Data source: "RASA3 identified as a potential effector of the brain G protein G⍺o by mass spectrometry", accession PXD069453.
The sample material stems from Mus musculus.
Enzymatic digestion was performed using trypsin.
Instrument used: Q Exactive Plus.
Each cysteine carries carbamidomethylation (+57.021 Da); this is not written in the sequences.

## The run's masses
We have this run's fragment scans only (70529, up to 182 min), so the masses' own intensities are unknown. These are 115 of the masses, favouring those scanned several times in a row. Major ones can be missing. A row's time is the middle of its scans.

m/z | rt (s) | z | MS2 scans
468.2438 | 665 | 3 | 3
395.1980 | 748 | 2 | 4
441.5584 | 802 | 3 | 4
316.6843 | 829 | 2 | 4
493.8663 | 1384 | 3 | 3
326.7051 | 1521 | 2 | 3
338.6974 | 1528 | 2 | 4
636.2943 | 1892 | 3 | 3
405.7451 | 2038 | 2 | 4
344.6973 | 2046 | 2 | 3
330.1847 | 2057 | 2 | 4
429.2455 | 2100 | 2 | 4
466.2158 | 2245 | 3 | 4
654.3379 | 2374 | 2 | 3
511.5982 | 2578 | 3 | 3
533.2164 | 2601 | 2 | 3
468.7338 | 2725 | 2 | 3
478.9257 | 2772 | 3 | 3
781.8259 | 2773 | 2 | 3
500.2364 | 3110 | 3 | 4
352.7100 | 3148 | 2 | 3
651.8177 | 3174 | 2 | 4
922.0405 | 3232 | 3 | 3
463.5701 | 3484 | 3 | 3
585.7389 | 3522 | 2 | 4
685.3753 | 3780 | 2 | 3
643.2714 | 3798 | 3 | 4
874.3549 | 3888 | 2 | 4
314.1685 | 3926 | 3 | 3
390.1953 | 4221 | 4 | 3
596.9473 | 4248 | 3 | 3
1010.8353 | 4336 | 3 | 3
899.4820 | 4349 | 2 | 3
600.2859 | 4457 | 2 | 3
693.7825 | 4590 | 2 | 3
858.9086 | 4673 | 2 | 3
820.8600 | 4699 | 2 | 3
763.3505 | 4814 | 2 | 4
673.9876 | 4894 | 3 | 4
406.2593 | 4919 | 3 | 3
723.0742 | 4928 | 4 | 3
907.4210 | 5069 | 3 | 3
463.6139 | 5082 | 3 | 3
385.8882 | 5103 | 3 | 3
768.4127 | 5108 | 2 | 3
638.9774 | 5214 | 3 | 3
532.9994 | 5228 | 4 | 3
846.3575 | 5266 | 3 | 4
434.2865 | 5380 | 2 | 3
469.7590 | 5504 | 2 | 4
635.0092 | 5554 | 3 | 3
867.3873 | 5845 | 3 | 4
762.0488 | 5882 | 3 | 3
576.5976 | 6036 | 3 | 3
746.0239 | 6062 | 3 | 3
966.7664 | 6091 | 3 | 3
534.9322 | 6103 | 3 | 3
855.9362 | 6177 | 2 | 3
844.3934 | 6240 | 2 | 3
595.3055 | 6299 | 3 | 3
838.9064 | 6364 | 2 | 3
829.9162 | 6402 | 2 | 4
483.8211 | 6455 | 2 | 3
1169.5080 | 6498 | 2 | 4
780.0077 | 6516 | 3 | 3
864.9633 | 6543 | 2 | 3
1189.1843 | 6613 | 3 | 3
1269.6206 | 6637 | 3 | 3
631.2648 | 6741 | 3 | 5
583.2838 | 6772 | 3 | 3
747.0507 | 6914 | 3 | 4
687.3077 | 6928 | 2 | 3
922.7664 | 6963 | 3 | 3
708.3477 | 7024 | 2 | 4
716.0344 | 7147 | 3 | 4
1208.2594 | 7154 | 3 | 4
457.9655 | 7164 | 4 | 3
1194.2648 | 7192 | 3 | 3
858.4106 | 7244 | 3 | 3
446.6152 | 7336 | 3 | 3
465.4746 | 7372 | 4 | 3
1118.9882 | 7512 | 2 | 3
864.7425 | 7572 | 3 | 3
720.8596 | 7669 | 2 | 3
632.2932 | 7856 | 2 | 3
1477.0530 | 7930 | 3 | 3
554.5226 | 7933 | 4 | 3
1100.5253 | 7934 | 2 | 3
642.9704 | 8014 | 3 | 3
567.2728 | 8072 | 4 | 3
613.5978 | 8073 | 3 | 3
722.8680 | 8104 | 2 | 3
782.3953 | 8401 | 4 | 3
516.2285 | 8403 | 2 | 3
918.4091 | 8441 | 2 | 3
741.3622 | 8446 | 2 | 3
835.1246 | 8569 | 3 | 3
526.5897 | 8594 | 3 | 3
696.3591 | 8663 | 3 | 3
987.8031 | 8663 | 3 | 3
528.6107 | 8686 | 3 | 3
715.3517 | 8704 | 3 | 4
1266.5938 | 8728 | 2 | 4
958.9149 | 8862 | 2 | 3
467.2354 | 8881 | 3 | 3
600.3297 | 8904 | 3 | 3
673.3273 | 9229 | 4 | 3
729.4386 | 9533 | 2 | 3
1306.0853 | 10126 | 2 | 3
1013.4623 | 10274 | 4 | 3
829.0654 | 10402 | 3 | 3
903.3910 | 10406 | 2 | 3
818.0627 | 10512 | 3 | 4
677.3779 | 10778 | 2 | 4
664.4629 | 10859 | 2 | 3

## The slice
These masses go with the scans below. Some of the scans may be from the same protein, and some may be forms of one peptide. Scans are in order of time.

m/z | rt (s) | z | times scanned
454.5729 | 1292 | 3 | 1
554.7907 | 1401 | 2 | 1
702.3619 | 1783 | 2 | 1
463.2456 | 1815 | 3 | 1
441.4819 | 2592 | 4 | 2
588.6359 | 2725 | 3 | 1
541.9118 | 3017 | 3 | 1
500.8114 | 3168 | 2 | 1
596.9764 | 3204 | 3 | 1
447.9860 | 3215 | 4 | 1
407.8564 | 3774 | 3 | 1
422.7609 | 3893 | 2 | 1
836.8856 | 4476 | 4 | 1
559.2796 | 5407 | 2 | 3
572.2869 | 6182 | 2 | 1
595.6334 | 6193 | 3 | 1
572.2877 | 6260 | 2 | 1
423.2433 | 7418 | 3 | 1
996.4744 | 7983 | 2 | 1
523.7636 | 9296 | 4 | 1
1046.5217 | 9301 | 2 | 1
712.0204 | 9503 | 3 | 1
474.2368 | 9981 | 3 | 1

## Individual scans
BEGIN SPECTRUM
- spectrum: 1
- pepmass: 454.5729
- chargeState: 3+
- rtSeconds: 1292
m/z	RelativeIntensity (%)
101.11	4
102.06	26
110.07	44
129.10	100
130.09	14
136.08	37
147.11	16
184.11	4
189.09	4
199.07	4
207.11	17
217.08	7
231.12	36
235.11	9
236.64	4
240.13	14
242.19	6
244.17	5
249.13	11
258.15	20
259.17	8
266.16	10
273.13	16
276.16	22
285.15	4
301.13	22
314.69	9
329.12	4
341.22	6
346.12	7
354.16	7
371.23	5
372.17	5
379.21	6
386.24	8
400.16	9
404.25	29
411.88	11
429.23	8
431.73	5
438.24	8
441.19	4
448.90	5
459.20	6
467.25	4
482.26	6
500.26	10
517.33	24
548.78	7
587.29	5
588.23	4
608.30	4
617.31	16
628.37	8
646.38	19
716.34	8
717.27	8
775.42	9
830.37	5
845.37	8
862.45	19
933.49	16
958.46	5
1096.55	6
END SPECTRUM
Marked peaks:
147.11  y1
276.16  y2
404.25  y3
517.33  y4
259.17  y4++
646.38  y5
775.42  y6
862.45  y7
431.73  y7++
933.49  y8
467.25  y8++
1096.55  y9
548.78  y9++
617.31  y10++
411.88  y10+++
266.16  b2
429.23  b3
500.26  b4
587.29  b5
716.34  b6
845.37  b7
958.46  b8
608.30  b10++
129.10  y1-H2O
130.09  y1-NH3
258.15  y2-H2O
386.24  y3-H2O
628.37  y5-H2O
314.69  y5-H2O++
379.21  y6-H2O++
249.13  b2-NH3
285.15  b5-H2O++
101.11  a1
448.90  p-NH3+++
189.09  int. SE-CO
199.07  int. SE-H2O
207.11  int. YA-CO
217.08  int. SE
235.11  int. YA
242.19  int. IK
273.13  int. HY-CO
301.13  int. HY
346.12  int. SEE
371.23  int. EIK
372.17  int. HYA
459.20  int. HYAS
102.06  E immonium
110.07  H immonium
136.08  Y immonium
Best candidate: KHYASEEIKEK
Conf.: 99%
Runners-up: n/a
Protein: Spectrin beta chain, non-erythrocytic 1 (Sptbn1, Q62261)

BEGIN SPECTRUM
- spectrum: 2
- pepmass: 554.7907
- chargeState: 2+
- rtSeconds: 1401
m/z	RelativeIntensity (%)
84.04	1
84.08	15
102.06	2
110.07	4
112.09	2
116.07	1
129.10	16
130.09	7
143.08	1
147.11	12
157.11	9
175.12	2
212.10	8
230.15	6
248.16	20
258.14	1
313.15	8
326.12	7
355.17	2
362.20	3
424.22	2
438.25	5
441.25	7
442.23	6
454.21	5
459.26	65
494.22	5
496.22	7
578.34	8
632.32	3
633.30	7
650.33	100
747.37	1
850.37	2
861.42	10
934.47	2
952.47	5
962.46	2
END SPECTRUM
Marked peaks:
147.11  y1
248.16  y2
362.20  y3
459.26  y4
952.47  y9
438.25  b4
650.33  b6
747.37  b7
861.42  b8
962.46  b9
129.10  y1-H2O
130.09  y1-NH3
230.15  y2-H2O
441.25  y4-H2O
442.23  y4-NH3
934.47  y9-H2O
632.32  b6-H2O
633.30  b6-NH3
212.10  int. PN
313.15  int. PNT
494.22  int. PPSPD
84.08  K-NH3 immonium
112.09  R-NH3 immonium
Best candidate: RPPSPDPNTK
Conf.: 99%
Runners-up: n/a
Protein: Spectrin beta chain, non-erythrocytic 1 (Sptbn1, Q62261)

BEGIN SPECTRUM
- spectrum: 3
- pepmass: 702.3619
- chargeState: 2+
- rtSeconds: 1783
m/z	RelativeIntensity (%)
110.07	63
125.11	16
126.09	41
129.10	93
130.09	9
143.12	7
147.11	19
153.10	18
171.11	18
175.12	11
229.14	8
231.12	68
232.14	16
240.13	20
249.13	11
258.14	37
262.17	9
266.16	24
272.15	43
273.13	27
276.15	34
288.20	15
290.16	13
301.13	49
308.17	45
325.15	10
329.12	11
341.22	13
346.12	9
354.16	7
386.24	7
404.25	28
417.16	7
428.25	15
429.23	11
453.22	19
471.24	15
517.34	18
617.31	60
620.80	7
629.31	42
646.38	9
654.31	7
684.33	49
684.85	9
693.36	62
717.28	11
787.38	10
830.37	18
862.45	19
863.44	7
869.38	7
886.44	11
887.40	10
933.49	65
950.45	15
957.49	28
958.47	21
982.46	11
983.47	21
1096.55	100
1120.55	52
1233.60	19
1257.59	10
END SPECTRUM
Against scan 1, this peptide measures about 42.01 Da heavier. Recurring here: scan 1's y2, y3, y4, y5, y7, y8, y9 and y10++. Shifted by that mass: that scan's b2 to 308.17, b3 to 471.24, b5 to 629.31.
Marked peaks:
147.11  y1
276.15  y2
404.25  y3
517.34  y4
646.38  y5
862.45  y7
933.49  y8
1096.55  y9
1233.60  y10
617.31  y10++
171.11  b1
308.17  b2
471.24  b3
629.31  b5
129.10  y1-H2O
130.09  y1-NH3
258.14  y2-H2O
386.24  y3-H2O
290.16  b2-H2O
453.22  b3-H2O
869.38  b7-H2O
982.46  b8-H2O
620.80  b10-NH3++
143.12  a1
693.36  p-H2O++
301.13  int. HY
346.12  int. SEE
417.16  int. ASEE
110.07  H immonium
Best candidate: [+42.0106]-KHYASEEIKEK
Conf.: 90%
Runners-up: n/a
Protein: Spectrin beta chain, non-erythrocytic 1 (Sptbn1, Q62261)

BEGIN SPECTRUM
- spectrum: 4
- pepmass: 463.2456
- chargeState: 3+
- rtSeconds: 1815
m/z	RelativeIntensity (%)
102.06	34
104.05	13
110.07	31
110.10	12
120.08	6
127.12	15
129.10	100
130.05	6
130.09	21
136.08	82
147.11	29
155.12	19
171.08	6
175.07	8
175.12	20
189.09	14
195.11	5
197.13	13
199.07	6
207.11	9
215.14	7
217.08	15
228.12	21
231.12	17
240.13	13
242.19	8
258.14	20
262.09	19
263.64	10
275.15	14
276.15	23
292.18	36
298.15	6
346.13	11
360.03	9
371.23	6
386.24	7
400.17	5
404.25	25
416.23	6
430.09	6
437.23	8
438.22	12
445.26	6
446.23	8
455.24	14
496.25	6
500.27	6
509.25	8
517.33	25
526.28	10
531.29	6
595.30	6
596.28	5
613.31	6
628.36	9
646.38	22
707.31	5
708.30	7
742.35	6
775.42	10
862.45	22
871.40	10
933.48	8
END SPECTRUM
Against scan 1, this peptide measures about 26.02 Da heavier. The peaks in common include scan 1's y1, y2, y3, y4, y5, y6, y7 and y8. Shifted by that mass: scan 1's b2 to 292.18, b3 to 455.24, b4 to 526.28, b5 to 613.31, b6 to 742.35.
Marked peaks:
147.11  y1
276.15  y2
404.25  y3
517.33  y4
646.38  y5
775.42  y6
862.45  y7
933.48  y8
155.12  b1
292.18  b2
455.24  b3
228.12  b3++
526.28  b4
263.64  b4++
613.31  b5
742.35  b6
871.40  b7
129.10  y1-H2O
130.09  y1-NH3
258.14  y2-H2O
386.24  y3-H2O
628.36  y5-H2O
275.15  b2-NH3
437.23  b3-H2O
438.22  b3-NH3
509.25  b4-NH3
595.30  b5-H2O
596.28  b5-NH3
298.15  b5-H2O++
127.12  a1
189.09  int. SE-CO
199.07  int. SE-H2O
217.08  int. SE
242.19  int. IK
346.13  int. SEE
371.23  int. EIK
500.27  int. EEIK
102.06  E immonium
110.07  H immonium
136.08  Y immonium
Best candidate: [+26.0157]-KHYASEEIKEK
Conf.: 90%
Runners-up: n/a
Protein: Spectrin beta chain, non-erythrocytic 1 (Sptbn1, Q62261)

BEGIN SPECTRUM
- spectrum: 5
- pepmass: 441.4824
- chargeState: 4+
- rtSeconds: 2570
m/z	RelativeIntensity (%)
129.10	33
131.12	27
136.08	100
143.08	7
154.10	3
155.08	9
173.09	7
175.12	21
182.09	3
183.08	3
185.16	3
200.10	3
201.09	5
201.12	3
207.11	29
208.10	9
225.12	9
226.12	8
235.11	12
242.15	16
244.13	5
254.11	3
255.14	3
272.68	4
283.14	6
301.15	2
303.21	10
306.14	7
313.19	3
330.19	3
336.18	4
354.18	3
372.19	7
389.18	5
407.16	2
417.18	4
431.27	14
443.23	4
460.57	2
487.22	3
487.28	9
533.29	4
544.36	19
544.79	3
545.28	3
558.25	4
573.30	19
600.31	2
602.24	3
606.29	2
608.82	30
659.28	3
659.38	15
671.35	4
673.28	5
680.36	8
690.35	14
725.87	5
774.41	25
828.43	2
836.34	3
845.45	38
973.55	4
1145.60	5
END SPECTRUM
Marked peaks:
175.12  y1
303.21  y2
431.27  y3
544.36  y4
272.68  y4++
659.38  y5
330.19  y5++
774.41  y6
845.45  y7
487.28  y8++
544.79  y9++
1145.60  y10
573.30  y10++
608.82  y11++
690.35  y12++
460.57  y12+++
725.87  y13++
242.15  b2
313.19  b3
828.43  y7-NH3
225.12  b2-NH3
600.31  b6-H2O
143.08  int. AA
200.10  int. QA
207.11  int. AY-CO
235.11  int. AY
244.13  int. DK
301.15  int. GDK
306.14  int. AAY
372.19  int. AGDK
407.16  int. YAGD
136.08  Y immonium
Best candidate: LQAAYAGDKADDIQKR
Conf.: 99%
Runners-up: n/a
Protein: Spectrin beta chain, non-erythrocytic 1 (Sptbn1, Q62261)

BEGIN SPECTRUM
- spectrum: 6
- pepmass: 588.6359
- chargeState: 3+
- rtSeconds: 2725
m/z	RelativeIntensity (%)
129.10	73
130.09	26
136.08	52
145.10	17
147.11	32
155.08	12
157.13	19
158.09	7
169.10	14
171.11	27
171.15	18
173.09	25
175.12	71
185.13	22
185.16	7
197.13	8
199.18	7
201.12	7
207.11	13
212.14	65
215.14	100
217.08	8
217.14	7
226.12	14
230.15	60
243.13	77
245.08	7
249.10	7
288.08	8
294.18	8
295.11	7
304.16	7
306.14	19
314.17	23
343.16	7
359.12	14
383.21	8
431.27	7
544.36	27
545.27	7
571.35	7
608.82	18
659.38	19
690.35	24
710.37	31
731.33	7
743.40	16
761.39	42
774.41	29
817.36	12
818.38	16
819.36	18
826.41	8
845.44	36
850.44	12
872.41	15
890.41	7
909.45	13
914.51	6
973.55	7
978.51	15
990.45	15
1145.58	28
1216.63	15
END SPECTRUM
Relative to scan 5, the neutral mass is about 0.99 Da heavier. The peaks in common include that scan's y3, y4, y5, y6, y7, y10, y11++ and y12++. Moved by the same mass: scan 5's b2 to 243.13, b3 to 314.17.
Marked peaks:
175.12  y1
431.27  y3
544.36  y4
659.38  y5
774.41  y6
845.44  y7
973.55  y8
1145.58  y10
1216.63  y11
608.82  y11++
690.35  y12++
761.39  y14++
243.13  b2
314.17  b3
158.09  y1-NH3
215.14  a2
306.14  int. AAY
136.08  Y immonium
Best candidate: LQ[+0.9840]AAYAGDKADDIQKR
Conf.: 98%
Runners-up: n/a
Protein: Spectrin beta chain, non-erythrocytic 1 (Sptbn1, Q62261)

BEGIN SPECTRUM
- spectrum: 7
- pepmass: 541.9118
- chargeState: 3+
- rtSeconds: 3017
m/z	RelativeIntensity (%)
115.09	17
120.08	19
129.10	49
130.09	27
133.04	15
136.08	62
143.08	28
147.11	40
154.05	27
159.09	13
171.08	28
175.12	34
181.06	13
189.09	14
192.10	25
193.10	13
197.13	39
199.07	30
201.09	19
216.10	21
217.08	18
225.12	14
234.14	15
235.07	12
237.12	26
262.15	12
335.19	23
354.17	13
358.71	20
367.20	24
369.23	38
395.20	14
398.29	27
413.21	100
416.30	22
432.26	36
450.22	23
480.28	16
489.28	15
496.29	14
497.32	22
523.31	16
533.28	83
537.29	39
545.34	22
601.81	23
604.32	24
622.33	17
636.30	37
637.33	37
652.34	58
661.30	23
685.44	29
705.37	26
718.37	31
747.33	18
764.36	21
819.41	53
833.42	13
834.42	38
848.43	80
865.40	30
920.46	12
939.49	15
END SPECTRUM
Marked peaks:
147.11  y1
234.14  y2
335.19  y3
450.22  y4
636.30  y5
764.36  y6
129.10  y1-H2O
130.09  y1-NH3
747.33  y6-NH3
Best candidate: VSEEAESQQWDTSK
Conf.: 90%
Runners-up: n/a
Protein: Spectrin beta chain, non-erythrocytic 1 (Sptbn1, Q62261)

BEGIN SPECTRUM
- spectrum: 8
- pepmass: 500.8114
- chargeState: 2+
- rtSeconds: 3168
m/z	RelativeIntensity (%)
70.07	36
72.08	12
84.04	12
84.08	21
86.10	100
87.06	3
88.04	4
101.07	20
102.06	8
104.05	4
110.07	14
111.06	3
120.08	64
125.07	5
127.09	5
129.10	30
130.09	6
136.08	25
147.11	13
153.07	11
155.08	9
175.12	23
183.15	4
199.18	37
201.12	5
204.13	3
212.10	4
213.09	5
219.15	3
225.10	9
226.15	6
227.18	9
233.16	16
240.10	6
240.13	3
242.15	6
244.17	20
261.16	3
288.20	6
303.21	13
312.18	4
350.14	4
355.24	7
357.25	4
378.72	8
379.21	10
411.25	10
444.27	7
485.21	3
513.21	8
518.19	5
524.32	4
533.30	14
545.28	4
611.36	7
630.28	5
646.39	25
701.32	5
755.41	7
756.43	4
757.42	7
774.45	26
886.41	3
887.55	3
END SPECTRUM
Marked peaks:
175.12  y1
303.21  y2
533.30  y4
646.39  y5
774.45  y6
444.27  y7++
227.18  b2
355.24  b3
756.43  y6-H2O
757.42  y6-NH3
378.72  y6-H2O++
379.21  y6-NH3++
199.18  a2
84.04  E-H2O immonium
84.08  K-NH3 immonium
86.10  L/I immonium
101.07  Q immonium
102.06  E immonium
Best candidate: LLQLTEKR
Conf.: 99%
Runners-up: n/a
Protein: Spectrin beta chain, non-erythrocytic 1 (Sptbn1, Q62261)

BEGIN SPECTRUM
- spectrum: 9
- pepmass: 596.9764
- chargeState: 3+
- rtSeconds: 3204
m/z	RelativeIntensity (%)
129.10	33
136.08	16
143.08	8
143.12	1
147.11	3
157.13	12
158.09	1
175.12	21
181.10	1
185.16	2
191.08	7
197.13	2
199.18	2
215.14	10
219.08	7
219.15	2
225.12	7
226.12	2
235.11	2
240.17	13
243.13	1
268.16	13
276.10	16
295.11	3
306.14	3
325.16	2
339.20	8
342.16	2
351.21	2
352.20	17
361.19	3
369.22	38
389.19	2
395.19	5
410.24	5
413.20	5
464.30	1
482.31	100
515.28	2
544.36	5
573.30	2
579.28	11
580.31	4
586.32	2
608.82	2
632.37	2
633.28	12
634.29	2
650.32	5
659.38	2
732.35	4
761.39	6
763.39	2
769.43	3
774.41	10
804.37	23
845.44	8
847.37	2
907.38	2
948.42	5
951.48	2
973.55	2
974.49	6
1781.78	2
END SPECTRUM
Relative to scan 5, the neutral mass is about 26.01 Da heavier. The peaks in common include scan 5's y1, y4, y5, y6, y7 and y11++. Moved by the same mass: that scan's b2 to 268.16, b3 to 339.20.
Marked peaks:
175.12  y1
544.36  y4
659.38  y5
774.41  y6
845.44  y7
973.55  y8
608.82  y11++
761.39  y14++
268.16  b2
339.20  b3
410.24  b4
573.30  b5
158.09  y1-NH3
240.17  a2
306.14  int. AAY
136.08  Y immonium
Best candidate: [+26.0157]-LQAAYAGDKADDIQKR
Conf.: 85%
Runners-up: n/a
Protein: Spectrin beta chain, non-erythrocytic 1 (Sptbn1, Q62261)

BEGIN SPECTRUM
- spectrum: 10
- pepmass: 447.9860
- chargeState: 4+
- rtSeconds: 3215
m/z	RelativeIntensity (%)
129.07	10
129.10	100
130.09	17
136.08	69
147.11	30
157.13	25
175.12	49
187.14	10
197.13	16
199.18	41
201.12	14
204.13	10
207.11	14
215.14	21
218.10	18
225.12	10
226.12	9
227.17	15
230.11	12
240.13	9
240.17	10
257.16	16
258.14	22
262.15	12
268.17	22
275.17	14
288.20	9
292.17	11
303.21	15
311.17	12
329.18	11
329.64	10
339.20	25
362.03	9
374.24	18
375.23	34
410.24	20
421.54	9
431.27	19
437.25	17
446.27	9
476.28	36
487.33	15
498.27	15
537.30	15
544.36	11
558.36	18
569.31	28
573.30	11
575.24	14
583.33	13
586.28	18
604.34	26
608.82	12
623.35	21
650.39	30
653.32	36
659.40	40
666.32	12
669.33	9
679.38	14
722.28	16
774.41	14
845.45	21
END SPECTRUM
The same neutral mass as scan 9, in a different charge state and at about the same time. Recurring here: scan 9's b3, b4, b5, y1, y4, y6, y7 and y11++.
Marked peaks:
175.12  y1
303.21  y2
431.27  y3
544.36  y4
774.41  y6
845.45  y7
608.82  y11++
268.17  b2
339.20  b3
410.24  b4
573.30  b5
240.17  a2
136.08  Y immonium
Best candidate: [+26.0157]-LQAAYAGDKADDIQKR
Conf.: 90%
Runners-up: n/a
Protein: Spectrin beta chain, non-erythrocytic 1 (Sptbn1, Q62261)

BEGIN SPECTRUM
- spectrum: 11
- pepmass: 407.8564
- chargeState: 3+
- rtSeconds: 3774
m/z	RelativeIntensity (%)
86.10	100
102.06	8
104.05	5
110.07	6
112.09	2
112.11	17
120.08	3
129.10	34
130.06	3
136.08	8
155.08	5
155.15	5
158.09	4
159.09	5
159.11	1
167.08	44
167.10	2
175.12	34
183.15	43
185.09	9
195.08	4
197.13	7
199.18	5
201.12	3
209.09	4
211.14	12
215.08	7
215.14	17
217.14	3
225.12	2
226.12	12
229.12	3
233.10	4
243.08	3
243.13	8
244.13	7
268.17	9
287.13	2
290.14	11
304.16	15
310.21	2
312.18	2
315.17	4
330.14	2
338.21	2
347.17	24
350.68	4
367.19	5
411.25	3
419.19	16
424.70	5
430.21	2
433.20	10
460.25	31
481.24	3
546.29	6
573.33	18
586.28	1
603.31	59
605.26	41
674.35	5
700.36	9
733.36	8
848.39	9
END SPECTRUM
Marked peaks:
175.12  y1
290.14  y2
419.19  y3
605.26  y4
733.36  y5
367.19  y5++
848.39  y6
424.70  y6++
481.24  y7++
158.09  y1-NH3
243.08  b2-H2O
102.06  a1
233.10  a2
430.21  int. DKW
86.10  L/I immonium
104.05  M immonium
112.09  R-NH3 immonium
159.09  W immonium
Best candidate: EMIDKWEDR
Conf.: 99%
Runners-up: n/a
Protein: Spectrin beta chain, non-erythrocytic 1 (Sptbn1, Q62261)

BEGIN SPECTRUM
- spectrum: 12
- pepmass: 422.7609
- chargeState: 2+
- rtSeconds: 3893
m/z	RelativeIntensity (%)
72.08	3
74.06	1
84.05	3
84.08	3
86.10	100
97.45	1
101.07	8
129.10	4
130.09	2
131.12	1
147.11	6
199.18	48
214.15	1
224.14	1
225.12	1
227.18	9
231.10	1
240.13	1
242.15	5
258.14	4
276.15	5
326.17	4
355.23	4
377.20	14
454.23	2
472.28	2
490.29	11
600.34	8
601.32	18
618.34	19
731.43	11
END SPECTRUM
Compared with scan 8, this peptide measures about 156.10 Da lighter. Shared peaks include scan 8's b2 and b3. Shifted by that mass: that scan's y2 to 147.11 (y1 here), y4 to 377.20 (y3 here), y5 to 490.29 (y4 here), y6 to 618.34 (y5 here).
Marked peaks:
147.11  y1
276.15  y2
377.20  y3
490.29  y4
618.34  y5
731.43  y6
227.18  b2
355.23  b3
129.10  y1-H2O
130.09  y1-NH3
258.14  y2-H2O
600.34  y5-H2O
601.32  y5-NH3
199.18  a2
214.15  int. LQ-CO
231.10  int. TE
242.15  int. LQ
74.06  T immonium
84.05  E-H2O immonium
84.08  K-NH3 immonium
86.10  L/I immonium
101.07  Q immonium
Best candidate: LLQLTEK
Conf.: 99%
Runners-up: n/a
Protein: Spectrin beta chain, non-erythrocytic 1 (Sptbn1, Q62261)

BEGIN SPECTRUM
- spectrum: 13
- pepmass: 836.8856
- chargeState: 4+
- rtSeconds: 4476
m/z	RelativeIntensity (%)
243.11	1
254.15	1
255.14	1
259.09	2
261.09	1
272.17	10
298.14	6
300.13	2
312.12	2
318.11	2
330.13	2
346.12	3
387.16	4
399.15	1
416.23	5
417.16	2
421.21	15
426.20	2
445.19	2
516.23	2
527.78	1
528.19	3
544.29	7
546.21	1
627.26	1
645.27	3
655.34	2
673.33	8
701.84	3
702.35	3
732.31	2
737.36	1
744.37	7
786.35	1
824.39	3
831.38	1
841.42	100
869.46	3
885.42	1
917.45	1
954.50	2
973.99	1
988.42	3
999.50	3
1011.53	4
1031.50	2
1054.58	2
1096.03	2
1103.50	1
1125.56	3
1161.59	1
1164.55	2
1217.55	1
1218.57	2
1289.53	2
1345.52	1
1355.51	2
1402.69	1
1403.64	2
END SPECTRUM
Marked peaks:
272.17  y2
416.23  y4
544.29  y5
673.33  y6
744.37  y7
841.42  y8
421.21  y8++
954.50  y9
1011.53  y10
1125.56  y11
445.19  b4
516.23  b5
645.27  b6
732.31  b7
988.42  b9
1289.53  b11
255.14  y2-NH3
824.39  y8-NH3
298.14  b3-H2O
627.26  b6-H2O
243.11  int. QN
259.09  int. EE
312.12  int. EEA-H2O
330.13  int. EEA
346.12  int. SEE
387.16  int. SQNG
417.16  int. SEEA
426.20  int. PAEQ
Best candidate: VSEEAESQQWDTSKGDQVSQNGLPAEQGSPR
Conf.: 99%
Runners-up: n/a
Protein: Spectrin beta chain, non-erythrocytic 1 (Sptbn1, Q62261)

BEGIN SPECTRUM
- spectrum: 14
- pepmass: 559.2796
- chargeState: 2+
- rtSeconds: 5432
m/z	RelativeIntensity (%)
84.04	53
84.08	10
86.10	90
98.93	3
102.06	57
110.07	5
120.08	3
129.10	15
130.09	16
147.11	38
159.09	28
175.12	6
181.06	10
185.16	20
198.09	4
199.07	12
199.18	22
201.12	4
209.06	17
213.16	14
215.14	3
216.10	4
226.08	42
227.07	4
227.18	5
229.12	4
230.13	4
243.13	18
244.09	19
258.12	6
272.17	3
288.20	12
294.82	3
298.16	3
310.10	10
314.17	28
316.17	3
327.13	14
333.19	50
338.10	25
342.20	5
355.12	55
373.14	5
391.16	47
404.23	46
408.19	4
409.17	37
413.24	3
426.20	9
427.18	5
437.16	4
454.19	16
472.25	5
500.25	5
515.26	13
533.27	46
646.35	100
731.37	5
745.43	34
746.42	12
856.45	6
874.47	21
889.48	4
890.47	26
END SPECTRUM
Marked peaks:
147.11  y1
333.19  y2
404.23  y3
533.27  y4
646.35  y5
745.43  y6
874.47  y7
244.09  b2
373.14  b3
129.10  y1-H2O
130.09  y1-NH3
316.17  y2-NH3
515.26  y4-H2O
856.45  y7-H2O
226.08  b2-H2O
227.07  b2-NH3
355.12  b3-H2O
454.19  b4-H2O
102.06  a1
216.10  a2
185.16  int. VL-CO
201.12  int. EV-CO
213.16  int. VL
215.14  int. LE-CO
229.12  int. EV
230.13  int. AW-CO
243.13  int. LE
258.12  int. AW
314.17  int. LEA
342.20  int. EVL
413.24  int. VLEA
500.25  int. LEAW
84.04  E-H2O immonium
84.08  K-NH3 immonium
86.10  L/I immonium
159.09  W immonium
Best candidate: ENEVLEAWK
Conf.: 99%
Runners-up: n/a
Protein: Spectrin beta chain, non-erythrocytic 1 (Sptbn1, Q62261)

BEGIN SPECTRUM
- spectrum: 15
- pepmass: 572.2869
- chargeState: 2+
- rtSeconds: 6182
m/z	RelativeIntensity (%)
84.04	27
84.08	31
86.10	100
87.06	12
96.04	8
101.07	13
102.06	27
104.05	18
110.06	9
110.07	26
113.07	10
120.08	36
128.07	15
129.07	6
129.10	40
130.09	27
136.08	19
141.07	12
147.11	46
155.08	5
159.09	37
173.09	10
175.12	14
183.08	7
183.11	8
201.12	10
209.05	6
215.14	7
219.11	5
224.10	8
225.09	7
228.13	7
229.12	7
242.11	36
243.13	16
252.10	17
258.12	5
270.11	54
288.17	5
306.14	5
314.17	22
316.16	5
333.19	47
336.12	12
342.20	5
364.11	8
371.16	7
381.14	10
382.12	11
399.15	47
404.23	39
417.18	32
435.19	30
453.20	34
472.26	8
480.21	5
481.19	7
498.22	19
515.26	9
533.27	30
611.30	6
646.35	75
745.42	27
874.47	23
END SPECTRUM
Compared with scan 14, the neutral mass is about 26.01 Da heavier. The peaks in common include that scan's y1, y2, y3, y4, y5, y6 and y7. Shifted by that mass: that scan's b2 to 270.11, b3 to 399.15.
Marked peaks:
147.11  y1
333.19  y2
404.23  y3
533.27  y4
646.35  y5
745.42  y6
874.47  y7
270.11  b2
399.15  b3
498.22  b4
611.30  b5
129.10  y1-H2O
130.09  y1-NH3
316.16  y2-NH3
515.26  y4-H2O
252.10  b2-H2O
381.14  b3-H2O
382.12  b3-NH3
480.21  b4-H2O
481.19  b4-NH3
128.07  a1
242.11  a2
371.16  a3
201.12  int. EV-CO
215.14  int. LE-CO
229.12  int. EV
243.13  int. LE
258.12  int. AW
314.17  int. LEA
342.20  int. EVL
84.04  E-H2O immonium
84.08  K-NH3 immonium
86.10  L/I immonium
87.06  N immonium
102.06  E immonium
159.09  W immonium
Best candidate: [+26.0157]-ENEVLEAWK
Conf.: 85%
Runners-up: n/a
Protein: Spectrin beta chain, non-erythrocytic 1 (Sptbn1, Q62261)

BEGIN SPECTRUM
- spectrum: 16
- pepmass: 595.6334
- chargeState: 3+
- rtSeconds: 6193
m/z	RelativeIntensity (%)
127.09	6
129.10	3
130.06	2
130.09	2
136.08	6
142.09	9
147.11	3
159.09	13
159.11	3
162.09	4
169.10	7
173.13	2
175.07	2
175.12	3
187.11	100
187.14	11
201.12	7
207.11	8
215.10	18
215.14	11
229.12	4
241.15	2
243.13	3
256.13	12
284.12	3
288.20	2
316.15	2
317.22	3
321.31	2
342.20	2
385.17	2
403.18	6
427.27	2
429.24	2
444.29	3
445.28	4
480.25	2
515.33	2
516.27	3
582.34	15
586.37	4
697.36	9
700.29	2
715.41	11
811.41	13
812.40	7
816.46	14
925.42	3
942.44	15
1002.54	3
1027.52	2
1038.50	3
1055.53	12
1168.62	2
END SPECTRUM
Marked peaks:
147.11  y1
317.22  y3
159.11  y3++
445.28  y4
582.34  y5
697.36  y6
811.41  y7
942.44  y8
1055.53  y9
1168.62  y10
215.10  b2
129.10  y1-H2O
130.09  y1-NH3
427.27  y4-H2O
925.42  y8-NH3
1038.50  y9-NH3
284.12  b3-H2O
187.11  a2
175.07  int. SS
201.12  int. VE-CO
215.14  int. EL-CO
229.12  int. VE
243.13  int. EL
316.15  int. SVE
342.20  int. VEL
403.18  int. SSVE
429.24  int. SVEL
Best candidate: DVSSVELLMNN[+0.9840]HQGIK
Conf.: 98%
Runners-up: n/a
Protein: Spectrin beta chain, non-erythrocytic 1 (Sptbn1, Q62261)

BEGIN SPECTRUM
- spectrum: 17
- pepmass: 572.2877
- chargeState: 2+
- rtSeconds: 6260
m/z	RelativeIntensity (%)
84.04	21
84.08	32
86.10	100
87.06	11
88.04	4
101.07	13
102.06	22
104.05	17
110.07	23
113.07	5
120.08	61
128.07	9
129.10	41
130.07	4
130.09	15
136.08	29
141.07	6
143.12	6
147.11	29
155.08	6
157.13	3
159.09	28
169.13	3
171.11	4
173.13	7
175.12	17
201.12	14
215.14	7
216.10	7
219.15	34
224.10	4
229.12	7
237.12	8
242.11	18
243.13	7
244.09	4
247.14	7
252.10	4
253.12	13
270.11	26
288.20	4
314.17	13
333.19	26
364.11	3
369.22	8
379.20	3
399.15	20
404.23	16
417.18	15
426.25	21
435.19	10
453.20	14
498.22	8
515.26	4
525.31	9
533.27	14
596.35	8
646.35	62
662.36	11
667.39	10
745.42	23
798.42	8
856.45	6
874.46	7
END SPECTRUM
Same precursor as scan 15. The peaks in common include that scan's b4, y1, y2, y3, y4, y5, y6 and y7.
Marked peaks:
147.11  y1
333.19  y2
404.23  y3
533.27  y4
646.35  y5
745.42  y6
874.46  y7
270.11  b2
399.15  b3
498.22  b4
129.10  y1-H2O
130.09  y1-NH3
515.26  y4-H2O
856.45  y7-H2O
252.10  b2-H2O
128.07  a1
242.11  a2
201.12  int. EV-CO
215.14  int. LE-CO
216.10  int. NE-CO
229.12  int. EV
243.13  int. LE
244.09  int. NE
314.17  int. LEA
84.04  E-H2O immonium
84.08  K-NH3 immonium
86.10  L/I immonium
87.06  N immonium
102.06  E immonium
159.09  W immonium
Best candidate: [+26.0157]-ENEVLEAWK
Conf.: 90%
Runners-up: n/a
Protein: Spectrin beta chain, non-erythrocytic 1 (Sptbn1, Q62261)

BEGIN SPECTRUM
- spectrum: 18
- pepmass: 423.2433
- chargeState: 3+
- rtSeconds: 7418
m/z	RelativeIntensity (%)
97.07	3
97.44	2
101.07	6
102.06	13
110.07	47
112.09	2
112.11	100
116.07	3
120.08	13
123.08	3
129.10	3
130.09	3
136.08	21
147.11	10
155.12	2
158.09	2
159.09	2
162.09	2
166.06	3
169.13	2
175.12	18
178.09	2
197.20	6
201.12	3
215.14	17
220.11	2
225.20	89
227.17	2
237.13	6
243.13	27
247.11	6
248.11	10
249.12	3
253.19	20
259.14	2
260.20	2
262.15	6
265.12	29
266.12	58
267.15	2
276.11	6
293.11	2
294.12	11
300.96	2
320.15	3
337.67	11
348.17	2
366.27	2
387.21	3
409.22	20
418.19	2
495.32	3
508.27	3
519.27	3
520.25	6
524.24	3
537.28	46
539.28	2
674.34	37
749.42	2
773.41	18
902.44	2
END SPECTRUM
Marked peaks:
175.12  y1
262.15  y2
409.22  y3
537.28  y4
674.34  y5
337.67  y5++
773.41  y6
387.21  y6++
902.44  y7
508.27  y8++
253.19  b2
366.27  b3
495.32  b4
158.09  y1-NH3
519.27  y4-H2O
520.25  y4-NH3
112.11  a1
225.20  a2
215.14  int. LE-CO
227.17  int. IL
237.13  int. VH
243.13  int. LE
101.07  Q immonium
102.06  E immonium
110.07  H immonium
112.09  R-NH3 immonium
120.08  F immonium
Best candidate: [+26.0157]-LILEVHQFSR
Conf.: 85%
Runners-up: n/a
Protein: Spectrin beta chain, non-erythrocytic 1 (Sptbn1, Q62261)

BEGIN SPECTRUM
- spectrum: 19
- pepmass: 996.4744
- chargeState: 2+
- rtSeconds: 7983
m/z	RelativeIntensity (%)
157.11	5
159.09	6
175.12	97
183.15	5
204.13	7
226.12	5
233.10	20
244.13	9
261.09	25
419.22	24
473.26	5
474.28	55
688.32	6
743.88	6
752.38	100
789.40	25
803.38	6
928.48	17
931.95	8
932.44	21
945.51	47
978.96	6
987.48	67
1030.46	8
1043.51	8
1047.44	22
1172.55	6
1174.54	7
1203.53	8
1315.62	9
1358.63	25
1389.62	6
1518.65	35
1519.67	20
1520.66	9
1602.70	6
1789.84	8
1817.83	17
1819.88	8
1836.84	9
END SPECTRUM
Marked peaks:
175.12  y1
474.28  y3
789.40  y5
945.51  y6
688.32  y9++
752.38  y10++
931.95  y13++
261.09  b2
803.38  b6
1047.44  b8
1389.62  b10
1518.65  b11
1817.83  b13
157.11  y1-H2O
928.48  y6-NH3
1043.51  y7-NH3
1172.55  y8-NH3
1358.63  y9-NH3
233.10  a2
1789.84  a13
987.48  p-H2O++
244.13  int. DK
159.09  W immonium
Best candidate: EMIDKWEDRWEWLR
Conf.: 99%
Runners-up: n/a
Protein: Spectrin beta chain, non-erythrocytic 1 (Sptbn1, Q62261)

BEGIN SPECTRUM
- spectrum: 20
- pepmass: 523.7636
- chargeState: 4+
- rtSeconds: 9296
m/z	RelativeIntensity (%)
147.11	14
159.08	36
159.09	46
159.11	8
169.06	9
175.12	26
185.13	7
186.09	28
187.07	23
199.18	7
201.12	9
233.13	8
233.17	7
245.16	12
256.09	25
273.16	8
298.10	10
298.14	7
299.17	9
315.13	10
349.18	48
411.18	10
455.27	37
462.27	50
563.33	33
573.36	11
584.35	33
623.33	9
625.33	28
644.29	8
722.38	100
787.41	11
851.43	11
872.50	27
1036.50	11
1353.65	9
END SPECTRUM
Marked peaks:
175.12  y1
349.18  y3
462.27  y4
625.33  y5
722.38  y6
851.43  y7
1036.50  y9
187.07  b2
644.29  b7
623.33  y11-NH3++
169.06  b2-H2O
256.09  b3-H2O
1353.65  b13-NH3
159.08  a2
186.09  int. GQ
201.12  int. LS
299.17  int. LGQ
315.13  int. GQE
159.09  W immonium
Best candidate: DASVAEAWLLGQEPYLSSR
Conf.: 99%
Runners-up: n/a
Protein: Spectrin beta chain, non-erythrocytic 1 (Sptbn1, Q62261)

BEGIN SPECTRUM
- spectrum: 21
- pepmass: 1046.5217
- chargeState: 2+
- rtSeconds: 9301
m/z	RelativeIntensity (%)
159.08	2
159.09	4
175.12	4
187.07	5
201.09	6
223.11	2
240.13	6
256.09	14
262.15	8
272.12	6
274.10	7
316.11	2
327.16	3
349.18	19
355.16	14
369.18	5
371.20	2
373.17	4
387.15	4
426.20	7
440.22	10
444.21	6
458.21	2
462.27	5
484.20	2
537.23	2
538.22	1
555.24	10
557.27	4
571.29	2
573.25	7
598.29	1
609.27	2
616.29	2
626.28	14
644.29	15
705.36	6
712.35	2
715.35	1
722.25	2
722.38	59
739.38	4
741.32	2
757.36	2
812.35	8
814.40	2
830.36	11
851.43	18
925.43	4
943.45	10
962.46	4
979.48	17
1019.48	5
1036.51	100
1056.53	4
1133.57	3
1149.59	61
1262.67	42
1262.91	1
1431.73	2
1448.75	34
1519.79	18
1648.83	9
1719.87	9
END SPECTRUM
The same neutral mass as scan 20, in a different charge state and at about the same time. Shared peaks include scan 20's b2, b7, y1, y3, y4, y6, y7 and y9.
Marked peaks:
175.12  y1
262.15  y2
349.18  y3
462.27  y4
722.38  y6
851.43  y7
979.48  y8
1036.51  y9
1149.59  y10
1262.67  y11
1448.75  y12
1519.79  y13
1648.83  y14
1719.87  y15
187.07  b2
274.10  b3
373.17  b4
444.21  b5
573.25  b6
644.29  b7
830.36  b8
943.45  b9
1056.53  b10
705.36  y6-NH3
962.46  y8-NH3
1019.48  y9-NH3
1431.73  y12-NH3
256.09  b3-H2O
355.16  b4-H2O
426.20  b5-H2O
555.24  b6-H2O
626.28  b7-H2O
812.35  b8-H2O
925.43  b9-H2O
159.08  a2
616.29  a7
201.09  int. AE
272.12  int. AEA
159.09  W immonium
Best candidate: DASVAEAWLLGQEPYLSSR
Conf.: 99%
Runners-up: n/a
Protein: Spectrin beta chain, non-erythrocytic 1 (Sptbn1, Q62261)

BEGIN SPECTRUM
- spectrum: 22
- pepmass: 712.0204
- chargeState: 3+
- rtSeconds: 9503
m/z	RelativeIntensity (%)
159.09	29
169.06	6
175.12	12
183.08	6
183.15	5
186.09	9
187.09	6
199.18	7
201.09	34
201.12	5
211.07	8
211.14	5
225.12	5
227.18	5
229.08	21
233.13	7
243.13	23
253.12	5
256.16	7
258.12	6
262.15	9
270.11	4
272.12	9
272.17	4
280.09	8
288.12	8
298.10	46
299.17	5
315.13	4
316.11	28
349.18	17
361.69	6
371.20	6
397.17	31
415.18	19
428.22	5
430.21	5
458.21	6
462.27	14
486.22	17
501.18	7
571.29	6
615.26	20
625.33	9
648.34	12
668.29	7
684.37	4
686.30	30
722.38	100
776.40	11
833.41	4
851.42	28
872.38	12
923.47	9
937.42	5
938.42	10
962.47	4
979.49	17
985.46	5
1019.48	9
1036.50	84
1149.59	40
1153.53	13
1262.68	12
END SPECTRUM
Relative to scan 21, this peptide measures about 42.01 Da heavier. The peaks in common include scan 21's y3, y4, y6, y7, y8, y9, y10 and y11. Moved by the same mass: scan 21's b2 to 229.08, b3 to 316.11, b4 to 415.18, b5 to 486.22, b6 to 615.26.
Marked peaks:
175.12  y1
262.15  y2
349.18  y3
462.27  y4
625.33  y5
722.38  y6
361.69  y6++
851.42  y7
979.49  y8
1036.50  y9
1149.59  y10
1262.68  y11
229.08  b2
316.11  b3
415.18  b4
486.22  b5
615.26  b6
686.30  b7
872.38  b8
985.46  b9
833.41  y7-H2O
1019.48  y9-NH3
211.07  b2-H2O
298.10  b3-H2O
397.17  b4-H2O
668.29  b7-H2O
201.09  a2
288.12  a3
186.09  int. GQ
199.18  int. LL-CO
201.12  int. LS
227.18  int. LL
258.12  int. AW
272.12  int. AEA
299.17  int. LGQ
315.13  int. GQE
428.22  int. LGQE
159.09  W immonium
Best candidate: [+42.0106]-DASVAEAWLLGQEPYLSSR
Conf.: 85%
Runners-up: n/a
Protein: Spectrin beta chain, non-erythrocytic 1 (Sptbn1, Q62261)

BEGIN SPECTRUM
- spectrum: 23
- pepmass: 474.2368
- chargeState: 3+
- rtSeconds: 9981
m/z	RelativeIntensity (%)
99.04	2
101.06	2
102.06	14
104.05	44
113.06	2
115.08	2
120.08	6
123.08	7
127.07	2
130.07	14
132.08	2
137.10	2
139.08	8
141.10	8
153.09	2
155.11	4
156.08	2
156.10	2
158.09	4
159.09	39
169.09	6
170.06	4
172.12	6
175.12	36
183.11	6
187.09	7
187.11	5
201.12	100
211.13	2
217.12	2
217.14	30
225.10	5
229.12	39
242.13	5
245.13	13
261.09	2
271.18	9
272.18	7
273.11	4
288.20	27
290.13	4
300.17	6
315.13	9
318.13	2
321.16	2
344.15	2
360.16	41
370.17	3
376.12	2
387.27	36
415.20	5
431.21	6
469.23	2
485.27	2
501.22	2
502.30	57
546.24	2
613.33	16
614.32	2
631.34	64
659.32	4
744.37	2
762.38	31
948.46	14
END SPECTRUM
Marked peaks:
175.12  y1
288.20  y2
387.27  y3
502.30  y4
631.34  y5
762.38  y6
948.46  y7
229.12  b2
360.16  b3
659.32  b5
158.09  y1-NH3
271.18  y2-NH3
485.27  y4-NH3
613.33  y5-H2O
614.32  y5-NH3
744.37  y6-H2O
201.12  a2
217.14  int. LM-CO
245.13  int. LM
261.09  int. ME
272.18  int. LW-CO
290.13  int. WM-CO
300.17  int. LW
318.13  int. WM
344.15  int. EDV
376.12  int. MED
431.21  int. MLW
102.06  E immonium
104.05  M immonium
159.09  W immonium
Best candidate: DLMLWMEDVIR
Conf.: 99%
Runners-up: n/a
Protein: Spectrin beta chain, non-erythrocytic 1 (Sptbn1, Q62261)

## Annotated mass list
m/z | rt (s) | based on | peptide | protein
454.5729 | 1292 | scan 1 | KHYASEEIKEK | Sptbn1
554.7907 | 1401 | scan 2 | RPPSPDPNTK | Sptbn1
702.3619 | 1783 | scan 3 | [+42.0106]-KHYASEEIKEK | Sptbn1
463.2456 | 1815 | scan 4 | [+26.0157]-KHYASEEIKEK | Sptbn1
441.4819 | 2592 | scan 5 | LQAAYAGDKADDIQKR | Sptbn1
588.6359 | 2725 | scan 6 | LQ[+0.9840]AAYAGDKADDIQKR | Sptbn1
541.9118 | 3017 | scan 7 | VSEEAESQQWDTSK | Sptbn1
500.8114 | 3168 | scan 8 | LLQLTEKR | Sptbn1
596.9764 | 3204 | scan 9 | [+26.0157]-LQAAYAGDKADDIQKR | Sptbn1
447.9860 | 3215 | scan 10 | [+26.0157]-LQAAYAGDKADDIQKR | Sptbn1
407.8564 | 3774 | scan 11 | EMIDKWEDR | Sptbn1
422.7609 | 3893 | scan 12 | LLQLTEK | Sptbn1
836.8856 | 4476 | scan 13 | VSEEAESQQWDTSKGDQVSQNGLPAEQGSPR | Sptbn1
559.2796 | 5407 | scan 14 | ENEVLEAWK | Sptbn1
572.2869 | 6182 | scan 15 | [+26.0157]-ENEVLEAWK | Sptbn1
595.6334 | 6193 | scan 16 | DVSSVELLMNN[+0.9840]HQGIK | Sptbn1
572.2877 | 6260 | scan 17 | [+26.0157]-ENEVLEAWK | Sptbn1
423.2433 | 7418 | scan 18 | [+26.0157]-LILEVHQFSR | Sptbn1
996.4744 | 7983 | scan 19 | EMIDKWEDRWEWLR | Sptbn1
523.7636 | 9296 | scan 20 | DASVAEAWLLGQEPYLSSR | Sptbn1
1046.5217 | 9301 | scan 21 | DASVAEAWLLGQEPYLSSR | Sptbn1
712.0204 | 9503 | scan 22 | [+42.0106]-DASVAEAWLLGQEPYLSSR | Sptbn1
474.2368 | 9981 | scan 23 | DLMLWMEDVIR | Sptbn1

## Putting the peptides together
- Scans 1, 2, 3, 4, 5, 6, 7, 8, 9, 10, 11, 12, 13, 14, 15, 16, 17, 18, 19, 20, 21, 22 and 23: 14 peptides of Spectrin beta chain, non-erythrocytic 1 (Sptbn1, Q62261). These scans cover residues 1870-1894, 1922-1932, 1942-1957, 1981-1999, 2001-2043 and 2099-2139 of its 2363 residues.